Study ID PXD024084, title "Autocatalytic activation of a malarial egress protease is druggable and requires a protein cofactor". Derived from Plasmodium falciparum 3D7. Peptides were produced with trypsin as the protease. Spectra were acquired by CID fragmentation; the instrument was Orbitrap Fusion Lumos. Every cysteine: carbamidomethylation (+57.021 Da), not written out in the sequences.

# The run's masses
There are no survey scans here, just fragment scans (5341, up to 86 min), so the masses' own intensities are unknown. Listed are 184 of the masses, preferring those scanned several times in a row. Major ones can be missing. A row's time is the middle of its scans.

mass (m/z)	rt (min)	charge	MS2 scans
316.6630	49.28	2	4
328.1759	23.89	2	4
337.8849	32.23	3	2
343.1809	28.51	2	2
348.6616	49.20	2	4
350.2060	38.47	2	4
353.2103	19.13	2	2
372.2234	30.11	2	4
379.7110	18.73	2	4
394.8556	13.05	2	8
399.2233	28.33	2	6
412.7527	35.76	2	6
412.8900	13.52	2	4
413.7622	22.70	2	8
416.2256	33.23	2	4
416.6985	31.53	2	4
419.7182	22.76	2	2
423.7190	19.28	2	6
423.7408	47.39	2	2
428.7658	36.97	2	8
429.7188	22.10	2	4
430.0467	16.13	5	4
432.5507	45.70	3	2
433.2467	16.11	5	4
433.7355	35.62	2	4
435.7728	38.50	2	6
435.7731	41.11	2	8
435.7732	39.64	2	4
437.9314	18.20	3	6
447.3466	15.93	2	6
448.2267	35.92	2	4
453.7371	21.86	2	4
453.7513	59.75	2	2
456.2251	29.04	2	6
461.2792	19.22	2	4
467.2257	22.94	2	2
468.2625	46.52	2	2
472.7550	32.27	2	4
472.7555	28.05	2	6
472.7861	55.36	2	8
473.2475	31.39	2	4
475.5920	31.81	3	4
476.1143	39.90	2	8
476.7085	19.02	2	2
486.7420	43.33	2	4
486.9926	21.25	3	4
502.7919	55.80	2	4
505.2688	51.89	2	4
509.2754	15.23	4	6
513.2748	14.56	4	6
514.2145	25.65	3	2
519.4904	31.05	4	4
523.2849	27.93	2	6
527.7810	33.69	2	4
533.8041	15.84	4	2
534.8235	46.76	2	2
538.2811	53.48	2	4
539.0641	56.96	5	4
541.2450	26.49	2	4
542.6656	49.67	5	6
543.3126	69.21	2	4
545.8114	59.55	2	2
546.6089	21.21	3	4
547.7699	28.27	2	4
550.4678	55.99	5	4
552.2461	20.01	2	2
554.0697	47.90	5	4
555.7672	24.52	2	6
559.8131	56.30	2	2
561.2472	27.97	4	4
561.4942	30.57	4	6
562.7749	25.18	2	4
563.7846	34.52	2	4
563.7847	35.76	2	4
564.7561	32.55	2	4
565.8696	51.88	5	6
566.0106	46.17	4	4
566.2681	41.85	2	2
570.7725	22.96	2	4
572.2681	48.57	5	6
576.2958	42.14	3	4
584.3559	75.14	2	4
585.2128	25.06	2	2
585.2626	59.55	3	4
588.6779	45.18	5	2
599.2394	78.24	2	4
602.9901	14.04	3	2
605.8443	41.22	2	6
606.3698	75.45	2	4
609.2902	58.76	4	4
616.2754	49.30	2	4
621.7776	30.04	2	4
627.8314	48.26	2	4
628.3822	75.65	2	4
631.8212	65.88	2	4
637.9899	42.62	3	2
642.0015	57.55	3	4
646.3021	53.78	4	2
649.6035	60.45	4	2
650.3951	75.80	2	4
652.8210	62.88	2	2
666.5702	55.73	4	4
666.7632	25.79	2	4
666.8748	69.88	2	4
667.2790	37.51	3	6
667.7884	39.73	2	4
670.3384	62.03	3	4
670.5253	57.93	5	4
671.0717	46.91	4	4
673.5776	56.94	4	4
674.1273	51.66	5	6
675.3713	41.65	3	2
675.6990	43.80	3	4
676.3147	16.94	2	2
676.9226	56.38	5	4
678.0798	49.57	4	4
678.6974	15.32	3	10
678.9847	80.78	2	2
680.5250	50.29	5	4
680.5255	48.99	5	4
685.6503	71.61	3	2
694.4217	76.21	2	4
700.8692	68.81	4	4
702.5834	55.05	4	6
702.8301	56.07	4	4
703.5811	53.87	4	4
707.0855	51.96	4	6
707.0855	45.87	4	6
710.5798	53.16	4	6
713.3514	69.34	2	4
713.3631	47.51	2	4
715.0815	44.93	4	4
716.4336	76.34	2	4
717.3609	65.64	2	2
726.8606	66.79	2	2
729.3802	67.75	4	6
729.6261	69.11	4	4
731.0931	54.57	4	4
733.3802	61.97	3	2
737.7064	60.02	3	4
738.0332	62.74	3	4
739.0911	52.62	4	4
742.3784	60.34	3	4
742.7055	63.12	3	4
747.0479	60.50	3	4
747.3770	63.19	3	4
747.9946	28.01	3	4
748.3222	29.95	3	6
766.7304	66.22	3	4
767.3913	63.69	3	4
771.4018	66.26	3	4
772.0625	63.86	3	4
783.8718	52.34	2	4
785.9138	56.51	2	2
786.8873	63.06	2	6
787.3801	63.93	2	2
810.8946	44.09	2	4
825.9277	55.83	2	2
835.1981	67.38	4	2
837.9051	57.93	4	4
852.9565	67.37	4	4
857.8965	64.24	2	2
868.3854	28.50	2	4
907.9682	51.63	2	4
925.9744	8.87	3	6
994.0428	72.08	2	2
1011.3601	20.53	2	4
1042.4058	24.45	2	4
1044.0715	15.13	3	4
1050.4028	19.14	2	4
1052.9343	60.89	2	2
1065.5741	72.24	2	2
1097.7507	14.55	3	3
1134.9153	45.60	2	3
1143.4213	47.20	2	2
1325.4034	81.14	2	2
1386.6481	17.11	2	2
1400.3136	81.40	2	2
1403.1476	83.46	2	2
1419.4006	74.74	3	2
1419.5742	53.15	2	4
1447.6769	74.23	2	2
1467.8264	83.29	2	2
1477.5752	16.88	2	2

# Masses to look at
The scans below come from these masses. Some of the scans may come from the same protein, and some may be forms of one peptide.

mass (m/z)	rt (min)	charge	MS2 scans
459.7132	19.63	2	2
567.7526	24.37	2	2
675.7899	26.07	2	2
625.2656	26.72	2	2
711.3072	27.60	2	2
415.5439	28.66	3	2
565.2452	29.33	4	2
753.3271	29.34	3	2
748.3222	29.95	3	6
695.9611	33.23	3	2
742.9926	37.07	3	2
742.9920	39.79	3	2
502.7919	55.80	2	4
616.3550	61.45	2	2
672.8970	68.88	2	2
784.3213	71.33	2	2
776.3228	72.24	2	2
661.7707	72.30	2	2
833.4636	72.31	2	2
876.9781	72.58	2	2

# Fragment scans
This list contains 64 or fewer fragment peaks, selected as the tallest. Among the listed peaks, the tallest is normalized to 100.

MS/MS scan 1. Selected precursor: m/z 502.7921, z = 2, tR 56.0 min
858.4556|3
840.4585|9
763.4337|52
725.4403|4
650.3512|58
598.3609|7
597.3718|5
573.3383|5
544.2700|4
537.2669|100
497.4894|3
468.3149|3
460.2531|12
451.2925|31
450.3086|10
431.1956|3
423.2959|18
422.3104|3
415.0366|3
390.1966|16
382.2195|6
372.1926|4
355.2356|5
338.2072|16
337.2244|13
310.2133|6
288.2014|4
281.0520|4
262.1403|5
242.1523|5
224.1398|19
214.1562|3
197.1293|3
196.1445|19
Peak annotations:
* 214.1562 = a2
* 224.1398 = b2-H2O
* 242.1523 = b2
* 262.1403 = y2
* 337.2244 = b3-H2O
* 338.2072 = b3-NH3
* 355.2356 = b3
* 372.1926 = y3-H2O
* 382.2195 = y6++
* 390.1966 = y3
* 450.3086 = b4-H2O
* 451.2925 = b4-NH3
* 468.3149 = b4
* 537.2669 = y4
* 597.3718 = b5-H2O
* 598.3609 = b5-NH3
* 650.3512 = y5
* 725.4403 = b6-H2O
* 763.4337 = y6
* 840.4585 = b7-H2O
* 858.4556 = b7
Suggested sequence: QLIIFQDK
How sure: very strong, 99%
Lower-ranked matches: none close

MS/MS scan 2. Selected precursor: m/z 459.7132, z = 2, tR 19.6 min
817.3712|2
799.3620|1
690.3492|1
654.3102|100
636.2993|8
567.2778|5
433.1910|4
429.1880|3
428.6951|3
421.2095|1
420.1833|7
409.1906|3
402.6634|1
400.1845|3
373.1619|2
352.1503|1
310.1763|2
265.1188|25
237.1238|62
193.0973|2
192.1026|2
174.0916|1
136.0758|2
Peak annotations:
* 136.0758 = imm(Y)
* 237.1238 = a2
* 265.1188 = b2
* 310.1763 = y2
* 352.1503 = b3
* 400.1845 = y6-H2O++
* 409.1906 = y6++
* 421.2095 = y3-NH3
* 567.2778 = y4
* 636.2993 = y5-H2O
* 654.3102 = y5
* 799.3620 = y6-H2O
* 817.3712 = y6
Suggested sequence: TYSEQYK
How sure: strong, 95%
Lower-ranked matches: none close

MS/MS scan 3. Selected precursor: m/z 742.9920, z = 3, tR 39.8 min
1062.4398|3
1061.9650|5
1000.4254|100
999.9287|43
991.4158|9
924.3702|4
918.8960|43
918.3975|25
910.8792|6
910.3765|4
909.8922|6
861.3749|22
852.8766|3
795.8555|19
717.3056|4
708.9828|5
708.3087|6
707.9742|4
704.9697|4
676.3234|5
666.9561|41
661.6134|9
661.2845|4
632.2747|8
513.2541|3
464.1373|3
Peak annotations:
* 513.2541 = y4
* 632.2747 = y10++
* 666.9561 = y16+++
* 795.8555 = y13++
* 861.3749 = y14++
* 909.8922 = y15-NH3++
* 918.3975 = y15++
* 918.8960 = y15++ M+1
* 991.4158 = y16-NH3++
* 999.9287 = y16++
* 1000.4254 = y16++ M+1
Suggested sequence: N[+0.9840]IYNMNNVHDTAYYHNSR
How sure: moderate, 70%
Lower-ranked matches: NIYN[+0.9840]MNNVHDTAYYHNSR, very weak, 15%

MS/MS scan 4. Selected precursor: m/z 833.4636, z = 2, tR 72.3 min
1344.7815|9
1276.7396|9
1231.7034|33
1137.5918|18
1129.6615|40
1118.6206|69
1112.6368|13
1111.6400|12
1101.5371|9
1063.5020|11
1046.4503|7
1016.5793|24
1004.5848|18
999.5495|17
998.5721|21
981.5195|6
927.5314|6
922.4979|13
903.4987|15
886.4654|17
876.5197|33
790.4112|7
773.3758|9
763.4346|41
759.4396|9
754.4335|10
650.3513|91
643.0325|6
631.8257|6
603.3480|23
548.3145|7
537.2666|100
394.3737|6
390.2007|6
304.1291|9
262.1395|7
Relative to scan 1, this peptide measures about 661.34 Da heavier. The peaks in common include scan 1's y2, y3, y4, y5 and y6. Shifted by that mass: scan 1's b2 to 903.4987 (b8 here), b3 to 1016.5793 (b9 here), b4 to 1129.6615 (b10 here).
Peak annotations:
* 262.1395 = y2
* 304.1291 = b3-H2O
* 390.2007 = y3
* 537.2666 = y4
* 548.3145 = b5
* 650.3513 = y5
* 754.4335 = y12++
* 763.4346 = y6
* 773.3758 = b7-NH3
* 790.4112 = b7
* 876.5197 = y7
* 886.4654 = b8-NH3
* 903.4987 = b8
* 998.5721 = b9-H2O
* 999.5495 = b9-NH3
* 1004.5848 = y8
* 1016.5793 = b9
* 1111.6400 = b10-H2O
* 1112.6368 = b10-NH3
* 1118.6206 = y9
* 1129.6615 = b10
* 1231.7034 = y10
* 1276.7396 = b11
* 1344.7815 = y11
Suggested sequence: ASYLLNQLIIFQDK
How sure: very strong, 99%
Lower-ranked matches: none close

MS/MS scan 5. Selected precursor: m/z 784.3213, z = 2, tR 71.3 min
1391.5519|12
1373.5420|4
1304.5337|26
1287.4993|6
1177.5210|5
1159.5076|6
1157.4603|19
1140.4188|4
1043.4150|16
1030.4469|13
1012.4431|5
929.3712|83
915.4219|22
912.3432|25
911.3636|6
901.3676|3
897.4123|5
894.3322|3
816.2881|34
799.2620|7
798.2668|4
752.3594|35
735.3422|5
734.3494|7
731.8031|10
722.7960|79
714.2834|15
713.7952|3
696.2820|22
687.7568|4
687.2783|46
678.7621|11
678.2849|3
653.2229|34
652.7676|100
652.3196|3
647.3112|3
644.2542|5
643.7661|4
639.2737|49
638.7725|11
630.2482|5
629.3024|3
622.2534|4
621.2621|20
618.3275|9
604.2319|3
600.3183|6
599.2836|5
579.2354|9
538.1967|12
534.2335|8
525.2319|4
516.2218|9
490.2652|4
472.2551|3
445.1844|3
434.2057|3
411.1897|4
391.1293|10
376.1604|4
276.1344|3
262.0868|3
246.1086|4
Peak annotations:
* 246.1086 = y3-H2O
* 262.0868 = b2
* 376.1604 = int(NNF)
* 391.1293 = b3
* 411.1897 = y4
* 525.2319 = y5
* 538.1967 = b4
* 621.2621 = y6-H2O
* 622.2534 = y6-NH3
* 639.2737 = y6
* 653.2229 = b5
* 734.3494 = y7-H2O
* 752.3594 = y7
* 799.2620 = b6-NH3
* 816.2881 = b6
* 897.4123 = y8-H2O
* 911.3636 = b7-H2O
* 912.3432 = b7-NH3
* 915.4219 = y8
* 929.3712 = b7
* 1012.4431 = y9-H2O
* 1030.4469 = y9
* 1043.4150 = b8
* 1157.4603 = b9
* 1159.5076 = y10-H2O
* 1177.5210 = y10
* 1287.4993 = b10-NH3
* 1304.5337 = b10
* 1373.5420 = b11-H2O
* 1391.5519 = b11
Suggested sequence: M[+15.9949]NEFDYINNFSAS
How sure: very strong, 99%
Lower-ranked matches: none close

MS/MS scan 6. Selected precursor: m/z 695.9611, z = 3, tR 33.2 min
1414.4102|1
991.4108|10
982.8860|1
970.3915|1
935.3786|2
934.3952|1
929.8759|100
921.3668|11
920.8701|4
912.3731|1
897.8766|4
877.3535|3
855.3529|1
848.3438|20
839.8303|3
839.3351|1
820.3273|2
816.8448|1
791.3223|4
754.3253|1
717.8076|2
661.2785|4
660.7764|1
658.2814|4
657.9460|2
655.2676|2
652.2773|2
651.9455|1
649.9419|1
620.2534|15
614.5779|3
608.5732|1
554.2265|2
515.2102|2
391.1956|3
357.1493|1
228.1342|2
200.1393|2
Peak annotations:
* 200.1393 = a2
* 228.1342 = b2
* 357.1493 = y3
* 391.1956 = b3
* 554.2265 = y9++
* 620.2534 = y15+++
* 652.2773 = b5
* 657.9460 = y16+++
* 658.2814 = b11-NH3++
* 660.7764 = y11++
* 717.8076 = y12++
* 754.3253 = y6
* 791.3223 = y13++
* 839.3351 = y14-H2O++
* 839.8303 = y14-NH3++
* 848.3438 = y14++
* 855.3529 = y7
* 897.8766 = y15-CH4SO++
* 920.8701 = y15-H2O++
* 921.3668 = y15-NH3++
* 929.8759 = y15++
* 970.3915 = y8
Suggested sequence: NIYNM[+15.9949]NNVHDTAYYHNS
How sure: very strong, 99%
Lower-ranked matches: none close

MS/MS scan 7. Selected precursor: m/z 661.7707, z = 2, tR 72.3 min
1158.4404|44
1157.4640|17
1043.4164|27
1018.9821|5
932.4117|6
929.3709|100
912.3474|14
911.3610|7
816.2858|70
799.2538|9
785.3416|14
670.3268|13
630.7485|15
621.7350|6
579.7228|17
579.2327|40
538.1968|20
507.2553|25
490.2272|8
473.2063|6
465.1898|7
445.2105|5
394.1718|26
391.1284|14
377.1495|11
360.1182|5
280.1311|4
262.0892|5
Compared with scan 5, the neutral mass is about 245.10 Da lighter. The peaks in common include scan 5's b2, b3, b4, b6, b7, b8 and b9. Moved by the same mass: scan 5's y5 to 280.1311 (y2 here), y6 to 394.1718 (y3 here), y7 to 507.2553 (y4 here), y8 to 670.3268 (y5 here), y9 to 785.3416 (y6 here).
Peak annotations:
* 262.0892 = b2
* 280.1311 = y2
* 377.1495 = y3-NH3
* 391.1284 = b3
* 394.1718 = y3
* 490.2272 = y4-NH3
* 507.2553 = y4
* 538.1968 = b4
* 670.3268 = y5
* 785.3416 = y6
* 799.2538 = b6-NH3
* 816.2858 = b6
* 911.3610 = b7-H2O
* 912.3474 = b7-NH3
* 929.3709 = b7
* 932.4117 = y7
* 1043.4164 = b8
* 1157.4640 = b9
Suggested sequence: M[+15.9949]NEFDYINNF
How sure: very strong, 99%
Lower-ranked matches: none close

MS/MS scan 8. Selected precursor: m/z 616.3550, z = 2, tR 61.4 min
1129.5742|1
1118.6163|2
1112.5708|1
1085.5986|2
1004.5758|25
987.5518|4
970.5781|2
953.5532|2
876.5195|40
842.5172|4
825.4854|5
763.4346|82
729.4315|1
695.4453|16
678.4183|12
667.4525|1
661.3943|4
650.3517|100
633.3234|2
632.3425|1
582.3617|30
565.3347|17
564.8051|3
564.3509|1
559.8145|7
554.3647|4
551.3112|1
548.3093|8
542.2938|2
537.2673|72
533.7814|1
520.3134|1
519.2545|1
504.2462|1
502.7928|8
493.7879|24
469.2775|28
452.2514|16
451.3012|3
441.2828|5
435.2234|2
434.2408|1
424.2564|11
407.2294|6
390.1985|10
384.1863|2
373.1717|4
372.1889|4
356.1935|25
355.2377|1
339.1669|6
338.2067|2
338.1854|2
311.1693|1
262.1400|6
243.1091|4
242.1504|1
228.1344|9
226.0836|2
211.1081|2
Relative to scan 1, the neutral mass is about 227.13 Da heavier. Shared peaks include that scan's y2, y3, y4, y5 and y6. Shifted by that mass: scan 1's b2 to 469.2775 (b4 here), b3 to 582.3617 (b5 here), b4 to 695.4453 (b6 here), b7 to 1085.5986 (b9 here).
Peak annotations:
* 211.1081 = b2-NH3
* 228.1344 = b2
* 242.1504 = int(QL)
* 243.1091 = int(NQ)
* 262.1400 = y2
* 338.1854 = b3-H2O
* 339.1669 = b3-NH3
* 356.1935 = b3
* 372.1889 = y3-H2O
* 373.1717 = y3-NH3
* 390.1985 = y3
* 441.2828 = a4
* 452.2514 = b4-NH3
* 469.2775 = b4
* 493.7879 = y8-H2O++
* 502.7928 = y8++
* 504.2462 = int(IFQD)
* 519.2545 = y4-H2O
* 537.2673 = y4
* 554.3647 = a5
* 559.8145 = y9++
* 564.3509 = b5-H2O
* 565.3347 = b5-NH3
* 582.3617 = b5
* 632.3425 = y5-H2O
* 633.3234 = y5-NH3
* 650.3517 = y5
* 667.4525 = a6
* 678.4183 = b6-NH3
* 695.4453 = b6
* 763.4346 = y6
* 825.4854 = b7-NH3
* 842.5172 = b7
* 876.5195 = y7
* 953.5532 = b8-NH3
* 970.5781 = b8
* 987.5518 = y8-NH3
* 1004.5758 = y8
* 1085.5986 = b9
* 1118.6163 = y9
Suggested sequence: LNQLIIFQDK
How sure: very strong, 99%
Lower-ranked matches: none close

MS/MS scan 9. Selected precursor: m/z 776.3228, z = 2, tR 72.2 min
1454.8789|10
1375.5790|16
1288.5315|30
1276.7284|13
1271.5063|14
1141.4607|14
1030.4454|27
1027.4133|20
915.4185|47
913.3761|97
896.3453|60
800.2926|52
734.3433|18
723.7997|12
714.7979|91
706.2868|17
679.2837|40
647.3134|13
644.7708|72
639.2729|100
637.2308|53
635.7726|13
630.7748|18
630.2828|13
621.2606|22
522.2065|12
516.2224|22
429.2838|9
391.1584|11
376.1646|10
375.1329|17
Against scan 5, this peptide measures about 16.00 Da lighter. Shared peaks include scan 5's y6, y8 and y9. Moved by the same mass: that scan's b3 to 375.1329, b4 to 522.2065, b5 to 637.2308, b6 to 800.2926, b7 to 913.3761.
Peak annotations:
* 375.1329 = b3
* 376.1646 = int(NNF)
* 391.1584 = int(NEF)
* 522.2065 = b4
* 621.2606 = y6-H2O
* 637.2308 = b5
* 639.2729 = y6
* 734.3433 = y7-H2O
* 800.2926 = b6
* 896.3453 = b7-NH3
* 913.3761 = b7
* 915.4185 = y8
* 1027.4133 = b8
* 1030.4454 = y9
* 1141.4607 = b9
* 1271.5063 = b10-NH3
* 1288.5315 = b10
Suggested sequence: MNEFDYINNFSAS
How sure: very strong, 99%
Lower-ranked matches: none close

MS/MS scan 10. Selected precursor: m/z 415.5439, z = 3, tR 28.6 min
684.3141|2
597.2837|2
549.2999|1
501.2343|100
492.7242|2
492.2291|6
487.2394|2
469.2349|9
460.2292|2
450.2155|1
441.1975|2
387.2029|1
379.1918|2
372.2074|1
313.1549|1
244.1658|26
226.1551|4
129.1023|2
Peak annotations:
* 129.1023 = y1-H2O
* 226.1551 = y2-H2O
* 244.1658 = y2
* 441.1975 = int(PIDD)
* 492.2291 = b9-H2O++
* 492.7242 = b9-NH3++
* 501.2343 = b9++
* 549.2999 = y10++
Suggested sequence: M[+15.9949]N[+0.9840]GKLPIDDPK
How sure: very weak, 25%
Lower-ranked matches: none close

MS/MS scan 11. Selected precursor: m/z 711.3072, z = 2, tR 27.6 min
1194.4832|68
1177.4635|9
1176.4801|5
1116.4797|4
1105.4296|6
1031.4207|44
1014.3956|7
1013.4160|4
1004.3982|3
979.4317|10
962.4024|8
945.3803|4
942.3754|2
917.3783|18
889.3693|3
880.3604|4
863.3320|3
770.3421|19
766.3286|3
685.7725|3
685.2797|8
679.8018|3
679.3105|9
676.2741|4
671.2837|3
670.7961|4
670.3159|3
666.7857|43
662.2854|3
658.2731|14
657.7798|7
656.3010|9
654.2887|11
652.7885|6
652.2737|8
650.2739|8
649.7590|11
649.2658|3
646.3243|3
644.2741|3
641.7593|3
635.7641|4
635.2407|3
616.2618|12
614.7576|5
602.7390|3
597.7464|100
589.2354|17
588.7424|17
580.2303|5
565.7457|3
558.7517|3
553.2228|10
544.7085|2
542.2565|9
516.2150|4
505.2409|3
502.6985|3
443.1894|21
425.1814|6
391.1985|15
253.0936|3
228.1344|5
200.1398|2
Compared with scan 6, the neutral mass is about 664.26 Da lighter. The peaks in common include that scan's b2, b3 and b5. Moved by the same mass, divided by the ion's charge: scan 6's y14++ to 516.2150 (y9++ here), y15++ to 597.7464 (y10++ here).
Peak annotations:
* 200.1398 = a2
* 228.1344 = b2
* 253.0936 = int(HD)
* 391.1985 = b3
* 425.1814 = y4-H2O
* 443.1894 = y4
* 505.2409 = b4
* 516.2150 = y9++
* 542.2565 = y5
* 558.7517 = b9++
* 565.7457 = y10-CH4SO++
* 588.7424 = y10-H2O++
* 589.2354 = y10-NH3++
* 597.7464 = y10++
* 616.2618 = b10++
* 652.2737 = b5
* 654.2887 = y11++
* 656.3010 = y6
* 657.7798 = b11-H2O++
* 658.2731 = b11-NH3++
* 666.7857 = b11++
* 679.3105 = p-CH4SO++
* 770.3421 = y7
* 863.3320 = b7-NH3
* 880.3604 = b7
* 917.3783 = y8
* 962.4024 = b8-NH3
* 979.4317 = b8
* 1013.4160 = y9-H2O
* 1014.3956 = y9-NH3
* 1031.4207 = y9
* 1116.4797 = b9
* 1176.4801 = y10-H2O
* 1177.4635 = y10-NH3
* 1194.4832 = y10
Suggested sequence: NIYNM[+15.9949]NNVHDTA
How sure: very strong, 99%
Lower-ranked matches: none close

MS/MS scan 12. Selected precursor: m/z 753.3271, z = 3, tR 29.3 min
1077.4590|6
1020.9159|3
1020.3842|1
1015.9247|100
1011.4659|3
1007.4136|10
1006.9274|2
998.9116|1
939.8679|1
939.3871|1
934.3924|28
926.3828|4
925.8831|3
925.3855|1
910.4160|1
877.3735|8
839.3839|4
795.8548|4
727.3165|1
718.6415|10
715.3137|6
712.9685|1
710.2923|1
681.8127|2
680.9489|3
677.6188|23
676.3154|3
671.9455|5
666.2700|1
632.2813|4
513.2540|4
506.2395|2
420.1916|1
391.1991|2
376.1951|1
Compared with scan 6, the neutral mass is about 172.10 Da heavier. Shared peaks include that scan's b3. Shifted by that mass, divided by the ion's charge: that scan's y13++ to 877.3735 (y14++ here), y14++ to 934.3924 (y15++ here), y15++ to 1015.9247 (y16++ here), y15+++ to 677.6188 (y16+++ here), y16+++ to 715.3137 (y17+++ here).
Peak annotations:
* 376.1951 = y3
* 391.1991 = b3
* 420.1916 = y6++
* 506.2395 = y8++
* 513.2540 = y4
* 632.2813 = y10++
* 666.2700 = b11-NH3++
* 676.3154 = y5
* 677.6188 = y16+++
* 681.8127 = y11++
* 710.2923 = b12++
* 715.3137 = y17+++
* 795.8548 = y13++
* 839.3839 = y6
* 877.3735 = y14++
* 910.4160 = y7
* 925.3855 = y15-H2O++
* 925.8831 = y15-NH3++
* 926.3828 = y15-NH3++ M+1
* 934.3924 = y15++
* 998.9116 = b16++
* 1006.9274 = y16-H2O++
* 1007.4136 = y16-NH3++
* 1011.4659 = y8
* 1015.9247 = y16++
Suggested sequence: NIYNM[+31.9898]NNVHDTAYYHNSR
How sure: strong, 90%
Lower-ranked matches: none close

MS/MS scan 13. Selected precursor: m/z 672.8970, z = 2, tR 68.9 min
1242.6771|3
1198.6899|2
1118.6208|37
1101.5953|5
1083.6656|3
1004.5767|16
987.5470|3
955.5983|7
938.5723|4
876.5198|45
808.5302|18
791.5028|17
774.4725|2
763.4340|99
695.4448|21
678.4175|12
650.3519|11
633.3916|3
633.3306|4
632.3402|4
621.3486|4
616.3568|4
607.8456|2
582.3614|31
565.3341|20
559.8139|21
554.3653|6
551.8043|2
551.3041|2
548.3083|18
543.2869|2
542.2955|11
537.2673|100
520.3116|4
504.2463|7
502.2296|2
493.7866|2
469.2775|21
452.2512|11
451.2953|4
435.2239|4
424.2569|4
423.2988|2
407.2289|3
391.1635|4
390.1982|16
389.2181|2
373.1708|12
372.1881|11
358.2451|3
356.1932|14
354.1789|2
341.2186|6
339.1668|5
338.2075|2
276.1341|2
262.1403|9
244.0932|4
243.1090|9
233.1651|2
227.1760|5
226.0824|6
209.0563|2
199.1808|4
Relative to scan 8, this peptide measures about 113.08 Da heavier. The peaks in common include that scan's y3, y4, y5, y6, y7, y8, y9 and y9++. Moved by the same mass: that scan's b2 to 341.2186 (b3 here), b3 to 469.2775 (b4 here), b4 to 582.3614 (b5 here), b5 to 695.4448 (b6 here), b6 to 808.5302 (b7 here).
Peak annotations:
* 199.1808 = a2
* 227.1760 = b2
* 243.1090 = int(NQ)
* 244.0932 = int(QD)
* 262.1403 = y2
* 276.1341 = int(FQ)
* 341.2186 = b3
* 356.1932 = int(LNQ)
* 372.1881 = y3-H2O
* 373.1708 = y3-NH3
* 389.2181 = int(IFQ)
* 390.1982 = y3
* 391.1635 = int(FQD)
* 452.2512 = b4-NH3
* 469.2775 = b4
* 493.7866 = y8-H2O++
* 504.2463 = int(IFQD)
* 537.2673 = y4
* 551.3041 = y9-NH3++
* 551.8043 = y9-NH3++ M+1
* 554.3653 = a5
* 559.8139 = y9++
* 565.3341 = b5-NH3
* 582.3614 = b5
* 607.8456 = y10-NH3++
* 616.3568 = y10++
* 632.3402 = y5-H2O
* 633.3306 = y5-NH3
* 650.3519 = y5
* 678.4175 = b6-NH3
* 695.4448 = b6
* 763.4340 = y6
* 791.5028 = b7-NH3
* 808.5302 = b7
* 876.5198 = y7
* 938.5723 = b8-NH3
* 955.5983 = b8
* 987.5470 = y8-NH3
* 1004.5767 = y8
* 1083.6656 = b9
* 1101.5953 = y9-NH3
* 1118.6208 = y9
* 1198.6899 = b10
Suggested sequence: LLNQLIIFQDK
How sure: very strong, 99%
Lower-ranked matches: none close

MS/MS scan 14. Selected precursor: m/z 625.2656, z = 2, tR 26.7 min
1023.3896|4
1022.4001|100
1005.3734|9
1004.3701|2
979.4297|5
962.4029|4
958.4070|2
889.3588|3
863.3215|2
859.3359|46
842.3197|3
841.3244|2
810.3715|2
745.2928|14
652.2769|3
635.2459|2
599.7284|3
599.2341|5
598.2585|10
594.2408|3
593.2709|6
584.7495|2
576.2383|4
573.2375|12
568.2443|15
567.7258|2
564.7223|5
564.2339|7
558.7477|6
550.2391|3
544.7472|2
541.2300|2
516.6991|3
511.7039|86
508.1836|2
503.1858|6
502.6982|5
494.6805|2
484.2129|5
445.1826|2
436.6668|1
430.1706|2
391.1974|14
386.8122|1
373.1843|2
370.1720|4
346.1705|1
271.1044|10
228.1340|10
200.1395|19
Against scan 11, the neutral mass is about 172.08 Da lighter. Recurring here: that scan's b2, b3, b5, b8 and b9++. Moved by the same mass: scan 11's y4 to 271.1044 (y2 here), y5 to 370.1720 (y3 here), y6 to 484.2129 (y4 here), y7 to 598.2585 (y5 here), y8 to 745.2928 (y6 here).
Peak annotations:
* 200.1395 = a2
* 228.1340 = b2
* 271.1044 = y2
* 370.1720 = y3
* 373.1843 = b3-H2O
* 391.1974 = b3
* 430.1706 = y7++
* 484.2129 = y4
* 502.6982 = y8-H2O++
* 503.1858 = y8-NH3++
* 511.7039 = y8++
* 550.2391 = b9-NH3++
* 558.7477 = b9++
* 568.2443 = y9++
* 593.2709 = p-CH4SO++
* 598.2585 = y5
* 635.2459 = b5-NH3
* 652.2769 = b5
* 745.2928 = y6
* 841.3244 = y7-H2O
* 859.3359 = y7
* 958.4070 = y8-CH4SO
* 962.4029 = b8-NH3
* 979.4297 = b8
* 1005.3734 = y8-NH3
* 1022.4001 = y8
Suggested sequence: NIYNM[+15.9949]NNVHD
How sure: very strong, 99%
Lower-ranked matches: none close

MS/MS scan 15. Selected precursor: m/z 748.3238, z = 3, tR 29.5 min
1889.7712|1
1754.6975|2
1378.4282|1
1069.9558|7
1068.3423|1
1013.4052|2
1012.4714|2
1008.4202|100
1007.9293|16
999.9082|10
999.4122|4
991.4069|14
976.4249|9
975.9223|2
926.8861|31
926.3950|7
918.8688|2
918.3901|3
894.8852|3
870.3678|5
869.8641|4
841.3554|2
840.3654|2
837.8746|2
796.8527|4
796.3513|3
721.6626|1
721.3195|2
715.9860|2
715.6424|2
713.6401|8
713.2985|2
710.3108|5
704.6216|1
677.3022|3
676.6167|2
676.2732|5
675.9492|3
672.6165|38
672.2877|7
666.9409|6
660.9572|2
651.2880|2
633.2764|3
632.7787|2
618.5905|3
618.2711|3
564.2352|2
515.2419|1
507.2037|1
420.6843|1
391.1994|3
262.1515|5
Against scan 6, the neutral mass is about 157.09 Da heavier. Shared peaks include scan 6's b3. Moved by the same mass, divided by the ion's charge: scan 6's y9++ to 632.7787 (y10++ here), y12++ to 796.3513 (y13++ here), y13++ to 869.8641 (y14++ here), y14++ to 926.8861 (y15++ here), y15++ to 1008.4202 (y16++ here).
Peak annotations:
* 262.1515 = y2
* 391.1994 = b3
* 420.6843 = y6++
* 564.2352 = y9++
* 632.7787 = y10++
* 633.2764 = y10++ M+1
* 672.6165 = y16+++
* 677.3022 = y5
* 710.3108 = y17+++
* 796.3513 = y13++
* 796.8527 = y13++ M+1
* 840.3654 = y6
* 869.8641 = y14++
* 870.3678 = y14++ M+1
* 894.8852 = y15-CH4SO++
* 918.3901 = y15-NH3++
* 926.8861 = y15++
* 976.4249 = y16-CH4SO++
* 991.4069 = b16++
* 999.4122 = y16-H2O++
* 999.9082 = y16-NH3++
* 1008.4202 = y16++
Suggested sequence: NIYNM[+15.9949]NNVHDTAYYHN[+0.9840]SR
How sure: very strong, 98%
Lower-ranked matches: none close

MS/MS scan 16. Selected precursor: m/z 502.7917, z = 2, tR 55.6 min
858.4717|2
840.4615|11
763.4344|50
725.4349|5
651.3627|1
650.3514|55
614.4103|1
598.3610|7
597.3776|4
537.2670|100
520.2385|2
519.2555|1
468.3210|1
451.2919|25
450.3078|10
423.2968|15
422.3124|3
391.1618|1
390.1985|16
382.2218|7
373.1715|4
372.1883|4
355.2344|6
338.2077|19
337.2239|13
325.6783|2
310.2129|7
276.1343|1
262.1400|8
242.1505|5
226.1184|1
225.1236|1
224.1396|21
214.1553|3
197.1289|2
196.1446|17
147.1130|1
Same precursor as scan 1 and at about the same time. The peaks in common include scan 1's b4, b7, y2, y3, y4, y5, y6 and y6++.
Peak annotations:
* 147.1130 = y1
* 214.1553 = a2
* 224.1396 = b2-H2O
* 225.1236 = b2-NH3
* 242.1505 = b2
* 262.1400 = y2
* 276.1343 = int(FQ)
* 325.6783 = y5++
* 337.2239 = b3-H2O
* 338.2077 = b3-NH3
* 355.2344 = b3
* 372.1883 = y3-H2O
* 373.1715 = y3-NH3
* 382.2218 = y6++
* 390.1985 = y3
* 391.1618 = int(FQD)
* 450.3078 = b4-H2O
* 451.2919 = b4-NH3
* 468.3210 = b4
* 519.2555 = y4-H2O
* 520.2385 = y4-NH3
* 537.2670 = y4
* 597.3776 = b5-H2O
* 598.3610 = b5-NH3
* 650.3514 = y5
* 725.4349 = b6-H2O
* 763.4344 = y6
* 840.4615 = b7-H2O
* 858.4717 = b7
Suggested sequence: QLIIFQDK
How sure: very strong, 99%
Lower-ranked matches: none close

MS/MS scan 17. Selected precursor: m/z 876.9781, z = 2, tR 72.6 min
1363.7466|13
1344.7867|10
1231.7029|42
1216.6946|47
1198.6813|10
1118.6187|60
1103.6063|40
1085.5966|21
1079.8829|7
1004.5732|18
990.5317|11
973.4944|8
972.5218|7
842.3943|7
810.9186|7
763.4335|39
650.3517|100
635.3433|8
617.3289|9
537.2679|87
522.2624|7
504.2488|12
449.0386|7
Relative to scan 4, this peptide measures about 87.03 Da heavier. Shared peaks include scan 4's y4, y5, y6, y8, y9, y10 and y11. Moved by the same mass: that scan's b5 to 635.3433 (b6 here), b8 to 990.5317 (b9 here), b9 to 1103.6063 (b10 here), b10 to 1216.6946 (b11 here), b11 to 1363.7466 (b12 here).
Peak annotations:
* 504.2488 = b5-H2O
* 522.2624 = b5
* 537.2679 = y4
* 617.3289 = b6-H2O
* 635.3433 = b6
* 650.3517 = y5
* 763.4335 = y6
* 972.5218 = b9-H2O
* 973.4944 = b9-NH3
* 990.5317 = b9
* 1004.5732 = y8
* 1085.5966 = b10-H2O
* 1103.6063 = b10
* 1118.6187 = y9
* 1198.6813 = b11-H2O
* 1216.6946 = b11
* 1231.7029 = y10
* 1344.7867 = y11
* 1363.7466 = b12
Suggested sequence: SASYLLNQLIIFQDK
How sure: very strong, 99%
Lower-ranked matches: none close

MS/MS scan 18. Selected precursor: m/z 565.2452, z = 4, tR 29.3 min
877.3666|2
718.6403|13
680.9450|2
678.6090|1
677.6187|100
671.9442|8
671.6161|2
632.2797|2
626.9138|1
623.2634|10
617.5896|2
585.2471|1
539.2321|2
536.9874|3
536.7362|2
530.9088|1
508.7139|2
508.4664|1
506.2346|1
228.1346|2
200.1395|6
Peak annotations:
* 200.1395 = a2
* 228.1346 = b2
* 506.2346 = y8++
* 508.4664 = y16++++
* 508.7139 = y16++++ M+1
* 530.9088 = y13+++
* 536.7362 = y17++++
* 536.9874 = y17++++ M+1
* 585.2471 = y14+++
* 623.2634 = y15+++
* 632.2797 = y10++
* 677.6187 = y16+++
* 877.3666 = y14++
Suggested sequence: NIYNM[+31.9898]NNVHDTAYYHNSR
How sure: very weak, 35%
Lower-ranked matches: none close

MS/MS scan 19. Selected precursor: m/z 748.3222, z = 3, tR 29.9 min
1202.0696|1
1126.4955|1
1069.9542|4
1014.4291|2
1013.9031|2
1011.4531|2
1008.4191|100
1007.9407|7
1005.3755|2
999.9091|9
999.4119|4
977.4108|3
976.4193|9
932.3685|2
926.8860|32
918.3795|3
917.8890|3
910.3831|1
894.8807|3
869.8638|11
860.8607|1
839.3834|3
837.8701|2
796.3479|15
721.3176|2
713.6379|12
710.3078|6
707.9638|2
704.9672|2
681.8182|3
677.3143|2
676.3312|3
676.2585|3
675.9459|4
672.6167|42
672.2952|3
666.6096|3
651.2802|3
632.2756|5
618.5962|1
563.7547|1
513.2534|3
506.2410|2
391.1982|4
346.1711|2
Same precursor as scan 15 and at about the same time. A modification may sit on another residue here, which would move the fragments between the two sites. The peaks in common include scan 15's b3, y13++, y14++, y15++, y16++, y16+++ and y17+++.
Peak annotations:
* 391.1982 = b3
* 506.2410 = y8++
* 513.2534 = y4
* 563.7547 = y9++
* 632.2756 = y10++
* 672.6167 = y16+++
* 681.8182 = y11++
* 710.3078 = y17+++
* 796.3479 = y13++
* 837.8701 = y14-CH4SO++
* 839.3834 = y6
* 860.8607 = y14-H2O++
* 869.8638 = y14++
* 917.8890 = y15-H2O++
* 918.3795 = y15-NH3++
* 926.8860 = y15++
* 976.4193 = y16-CH4SO++
* 999.4119 = y16-H2O++
* 999.9091 = y16-NH3++
* 1008.4191 = y16++
* 1011.4531 = y8
* 1126.4955 = y9
Suggested sequence: NIYNM[+15.9949]NN[+0.9840]VHDTAYYHNSR
How sure: weak, 60%
Lower-ranked matches: NIYNM[+15.9949]N[+0.9840]NVHDTAYYHNSR, weak, 40%
The doubt is over which residue is modified.

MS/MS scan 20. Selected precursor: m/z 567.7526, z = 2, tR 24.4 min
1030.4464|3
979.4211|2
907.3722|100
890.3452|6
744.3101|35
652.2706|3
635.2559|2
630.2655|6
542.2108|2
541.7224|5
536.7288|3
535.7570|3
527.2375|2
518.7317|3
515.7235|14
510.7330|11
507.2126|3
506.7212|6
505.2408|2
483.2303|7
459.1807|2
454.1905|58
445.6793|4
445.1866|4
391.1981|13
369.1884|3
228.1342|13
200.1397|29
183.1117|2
Relative to scan 14, the neutral mass is about 115.03 Da lighter. Recurring here: scan 14's b2, b3 and b5. Moved by the same mass: that scan's y4 to 369.1884 (y3 here), y5 to 483.2303 (y4 here), y6 to 630.2655 (y5 here), y7 to 744.3101 (y6 here), y8 to 907.3722 (y7 here).
Peak annotations:
* 200.1397 = a2
* 228.1342 = b2
* 369.1884 = y3
* 391.1981 = b3
* 445.6793 = y7-NH3++
* 454.1905 = y7++
* 483.2303 = y4
* 505.2408 = b4
* 510.7330 = y8++
* 535.7570 = p-CH4SO++
* 630.2655 = y5
* 635.2559 = b5-NH3
* 652.2706 = b5
* 744.3101 = y6
* 890.3452 = y7-NH3
* 907.3722 = y7
Suggested sequence: NIYNM[+15.9949]NNVH
How sure: very strong, 99%
Lower-ranked matches: none close

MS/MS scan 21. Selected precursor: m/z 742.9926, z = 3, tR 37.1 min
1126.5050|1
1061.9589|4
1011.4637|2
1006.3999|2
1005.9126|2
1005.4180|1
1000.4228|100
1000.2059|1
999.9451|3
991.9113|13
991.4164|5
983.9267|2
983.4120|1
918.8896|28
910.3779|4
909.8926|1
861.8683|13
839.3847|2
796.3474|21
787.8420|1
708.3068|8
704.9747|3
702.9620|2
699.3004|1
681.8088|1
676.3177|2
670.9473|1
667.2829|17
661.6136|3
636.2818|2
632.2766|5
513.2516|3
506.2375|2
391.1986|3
Compared with scan 15, the neutral mass is about 15.99 Da lighter. The peaks in common include scan 15's b3 and y13++. Shifted by that mass, divided by the ion's charge: that scan's b16++ to 983.4120, y14++ to 861.8683, y15++ to 918.8896, y16++ to 1000.4228, y16+++ to 667.2829.
Peak annotations:
* 391.1986 = b3
* 506.2375 = y8++
* 513.2516 = y4
* 632.2766 = y10++
* 636.2818 = b5
* 667.2829 = y16+++
* 676.3177 = y5
* 681.8088 = y11++
* 704.9747 = y17+++
* 787.8420 = y13-NH3++
* 796.3474 = y13++
* 839.3847 = y6
* 861.8683 = y14++
* 909.8926 = y15-H2O++
* 910.3779 = y15-NH3++
* 918.8896 = y15++
* 983.4120 = b16++
* 991.4164 = y16-H2O++
* 991.9113 = y16-NH3++
* 1000.4228 = y16++
* 1011.4637 = y8
* 1126.5050 = y9
Suggested sequence: NIYNMNN[+0.9840]VHDTAYYHNSR
How sure: weak, 60%
Lower-ranked matches: NIYNMN[+0.9840]NVHDTAYYHNSR, very weak, 35%
The doubt is over which residue is modified.

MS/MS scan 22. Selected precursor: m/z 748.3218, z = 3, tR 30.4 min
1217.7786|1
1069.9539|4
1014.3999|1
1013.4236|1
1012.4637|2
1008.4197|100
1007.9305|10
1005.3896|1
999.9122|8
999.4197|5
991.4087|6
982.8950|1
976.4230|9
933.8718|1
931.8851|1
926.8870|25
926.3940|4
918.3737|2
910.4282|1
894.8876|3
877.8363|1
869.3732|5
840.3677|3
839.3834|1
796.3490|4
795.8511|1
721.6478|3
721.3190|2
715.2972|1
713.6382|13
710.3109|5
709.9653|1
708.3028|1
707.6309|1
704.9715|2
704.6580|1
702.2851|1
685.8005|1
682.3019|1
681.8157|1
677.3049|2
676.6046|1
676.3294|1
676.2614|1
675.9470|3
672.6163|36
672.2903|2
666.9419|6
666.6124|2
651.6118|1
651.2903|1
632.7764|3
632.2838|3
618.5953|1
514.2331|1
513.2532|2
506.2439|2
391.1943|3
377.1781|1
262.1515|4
Same precursor as scan 15. Recurring here: that scan's y5, y6, y10++, y13++, y15++, y16++, y16+++ and y17+++.
Peak annotations:
* 262.1515 = y2
* 377.1781 = y3
* 391.1943 = b3
* 514.2331 = y4
* 632.7764 = y10++
* 672.6163 = y16+++
* 677.3049 = y5
* 682.3019 = y11++
* 710.3109 = y17+++
* 796.3490 = y13++
* 840.3677 = y6
* 894.8876 = y15-CH4SO++
* 918.3737 = y15-NH3++
* 926.8870 = y15++
* 976.4230 = y16-CH4SO++
* 982.8950 = b16-NH3++
* 991.4087 = b16++
* 999.4197 = y16-H2O++
* 999.9122 = y16-NH3++
* 1008.4197 = y16++
* 1012.4637 = y8
Suggested sequence: NIYNM[+15.9949]NNVHDTAYYHN[+0.9840]SR
How sure: moderate, 65%
Lower-ranked matches: NIYN[+0.9840]M[+15.9949]NNVHDTAYYHNSR, very weak, 25%; NIYNM[+15.9949]NN[+0.9840]VHDTAYYHNSR, very weak, 5%
The doubt is over which residue is modified.

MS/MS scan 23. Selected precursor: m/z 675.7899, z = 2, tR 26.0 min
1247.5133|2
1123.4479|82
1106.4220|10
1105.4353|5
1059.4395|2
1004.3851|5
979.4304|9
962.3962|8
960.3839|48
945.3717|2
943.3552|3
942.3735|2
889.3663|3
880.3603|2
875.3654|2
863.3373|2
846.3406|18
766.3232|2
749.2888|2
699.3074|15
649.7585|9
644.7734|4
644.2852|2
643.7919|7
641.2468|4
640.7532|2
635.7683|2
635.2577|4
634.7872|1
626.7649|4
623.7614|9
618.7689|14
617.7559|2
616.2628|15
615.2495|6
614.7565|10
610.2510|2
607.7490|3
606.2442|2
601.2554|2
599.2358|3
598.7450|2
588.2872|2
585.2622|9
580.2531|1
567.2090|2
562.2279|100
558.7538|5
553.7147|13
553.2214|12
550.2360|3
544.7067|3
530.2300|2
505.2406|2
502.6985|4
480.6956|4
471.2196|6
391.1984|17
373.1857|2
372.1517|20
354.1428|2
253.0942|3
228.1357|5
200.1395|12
Relative to scan 11, the neutral mass is about 71.03 Da lighter. Shared peaks include scan 11's b2, b3, b4, b7, b8, b9++ and b10++. Shifted by that mass: scan 11's y4 to 372.1517 (y3 here), y5 to 471.2196 (y4 here), y6 to 585.2622 (y5 here), y7 to 699.3074 (y6 here), y8 to 846.3406 (y7 here).
Peak annotations:
* 200.1395 = a2
* 228.1357 = b2
* 253.0942 = int(HD)
* 354.1428 = y3-H2O
* 372.1517 = y3
* 373.1857 = b3-H2O
* 391.1984 = b3
* 471.2196 = y4
* 480.6956 = y8++
* 505.2406 = b4
* 530.2300 = y9-CH4SO++
* 550.2360 = b9-NH3++
* 553.2214 = y9-H2O++
* 553.7147 = y9-NH3++
* 558.7538 = b9++
* 562.2279 = y9++
* 585.2622 = y5
* 607.7490 = b10-NH3++
* 610.2510 = y10-NH3++
* 616.2628 = b10++
* 618.7689 = y10++
* 643.7919 = p-CH4SO++
* 699.3074 = y6
* 749.2888 = b6-NH3
* 766.3232 = b6
* 846.3406 = y7
* 863.3373 = b7-NH3
* 880.3603 = b7
* 942.3735 = y8-H2O
* 943.3552 = y8-NH3
* 960.3839 = y8
* 962.3962 = b8-NH3
* 979.4304 = b8
* 1105.4353 = y9-H2O
* 1106.4220 = y9-NH3
* 1123.4479 = y9
Suggested sequence: NIYNM[+15.9949]NNVHDT
How sure: very strong, 99%
Lower-ranked matches: none close

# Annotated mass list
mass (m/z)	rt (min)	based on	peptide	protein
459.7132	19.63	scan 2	TYSEQYK	Merozoite surface protein MSA180 (Q8IJQ4)
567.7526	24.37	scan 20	NIYNM[+15.9949]NNVH	Merozoite surface protein MSA180 (Q8IJQ4)
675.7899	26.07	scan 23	NIYNM[+15.9949]NNVHDT	Merozoite surface protein MSA180 (Q8IJQ4)
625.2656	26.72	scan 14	NIYNM[+15.9949]NNVHD	Merozoite surface protein MSA180 (Q8IJQ4)
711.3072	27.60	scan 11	NIYNM[+15.9949]NNVHDTA	Merozoite surface protein MSA180 (Q8IJQ4)
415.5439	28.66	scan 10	M[+15.9949]N[+0.9840]GKLPIDDPK (only a guess)	Merozoite surface protein MSA180 (Q8IJQ4), if the peptide is right
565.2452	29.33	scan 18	NIYNM[+31.9898]NNVHDTAYYHNSR (only a guess)	Merozoite surface protein MSA180 (Q8IJQ4), if the peptide is right
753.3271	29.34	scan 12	NIYNM[+31.9898]NNVHDTAYYHNSR	Merozoite surface protein MSA180 (Q8IJQ4)
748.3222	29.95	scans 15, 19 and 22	NIYNM[+15.9949]NNVHDTAYYHN[+0.9840]SR	Merozoite surface protein MSA180 (Q8IJQ4)
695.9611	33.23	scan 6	NIYNM[+15.9949]NNVHDTAYYHNS	Merozoite surface protein MSA180 (Q8IJQ4)
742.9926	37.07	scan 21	NIYNMNN[+0.9840]VHDTAYYHNSR (site uncertain)	Merozoite surface protein MSA180 (Q8IJQ4)
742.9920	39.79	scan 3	N[+0.9840]IYNMNNVHDTAYYHNSR (uncertain)	Merozoite surface protein MSA180 (Q8IJQ4)
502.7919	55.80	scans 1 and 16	QLIIFQDK	Merozoite surface protein MSA180 (Q8IJQ4)
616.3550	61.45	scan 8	LNQLIIFQDK	Merozoite surface protein MSA180 (Q8IJQ4)
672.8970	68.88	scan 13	LLNQLIIFQDK	Merozoite surface protein MSA180 (Q8IJQ4)
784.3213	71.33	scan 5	M[+15.9949]NEFDYINNFSAS	Merozoite surface protein MSA180 (Q8IJQ4)
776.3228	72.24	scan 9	MNEFDYINNFSAS	Merozoite surface protein MSA180 (Q8IJQ4)
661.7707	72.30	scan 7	M[+15.9949]NEFDYINNF	Merozoite surface protein MSA180 (Q8IJQ4)
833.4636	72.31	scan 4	ASYLLNQLIIFQDK	Merozoite surface protein MSA180 (Q8IJQ4)
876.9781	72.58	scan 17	SASYLLNQLIIFQDK	Merozoite surface protein MSA180 (Q8IJQ4)

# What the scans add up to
- Scans 1, 2, 3, 4, 5, 6, 7, 8, 9, 11, 12, 13, 14, 15, 16, 17, 19, 20, 21, 22 and 23: 14 peptides of Merozoite surface protein MSA180 (PF3D7_1014100, Q8IJQ4). These scans cover residues 646-652, 662-686 and 703-720 of its 1455 residues. Scans 10 and 18 may belong here too.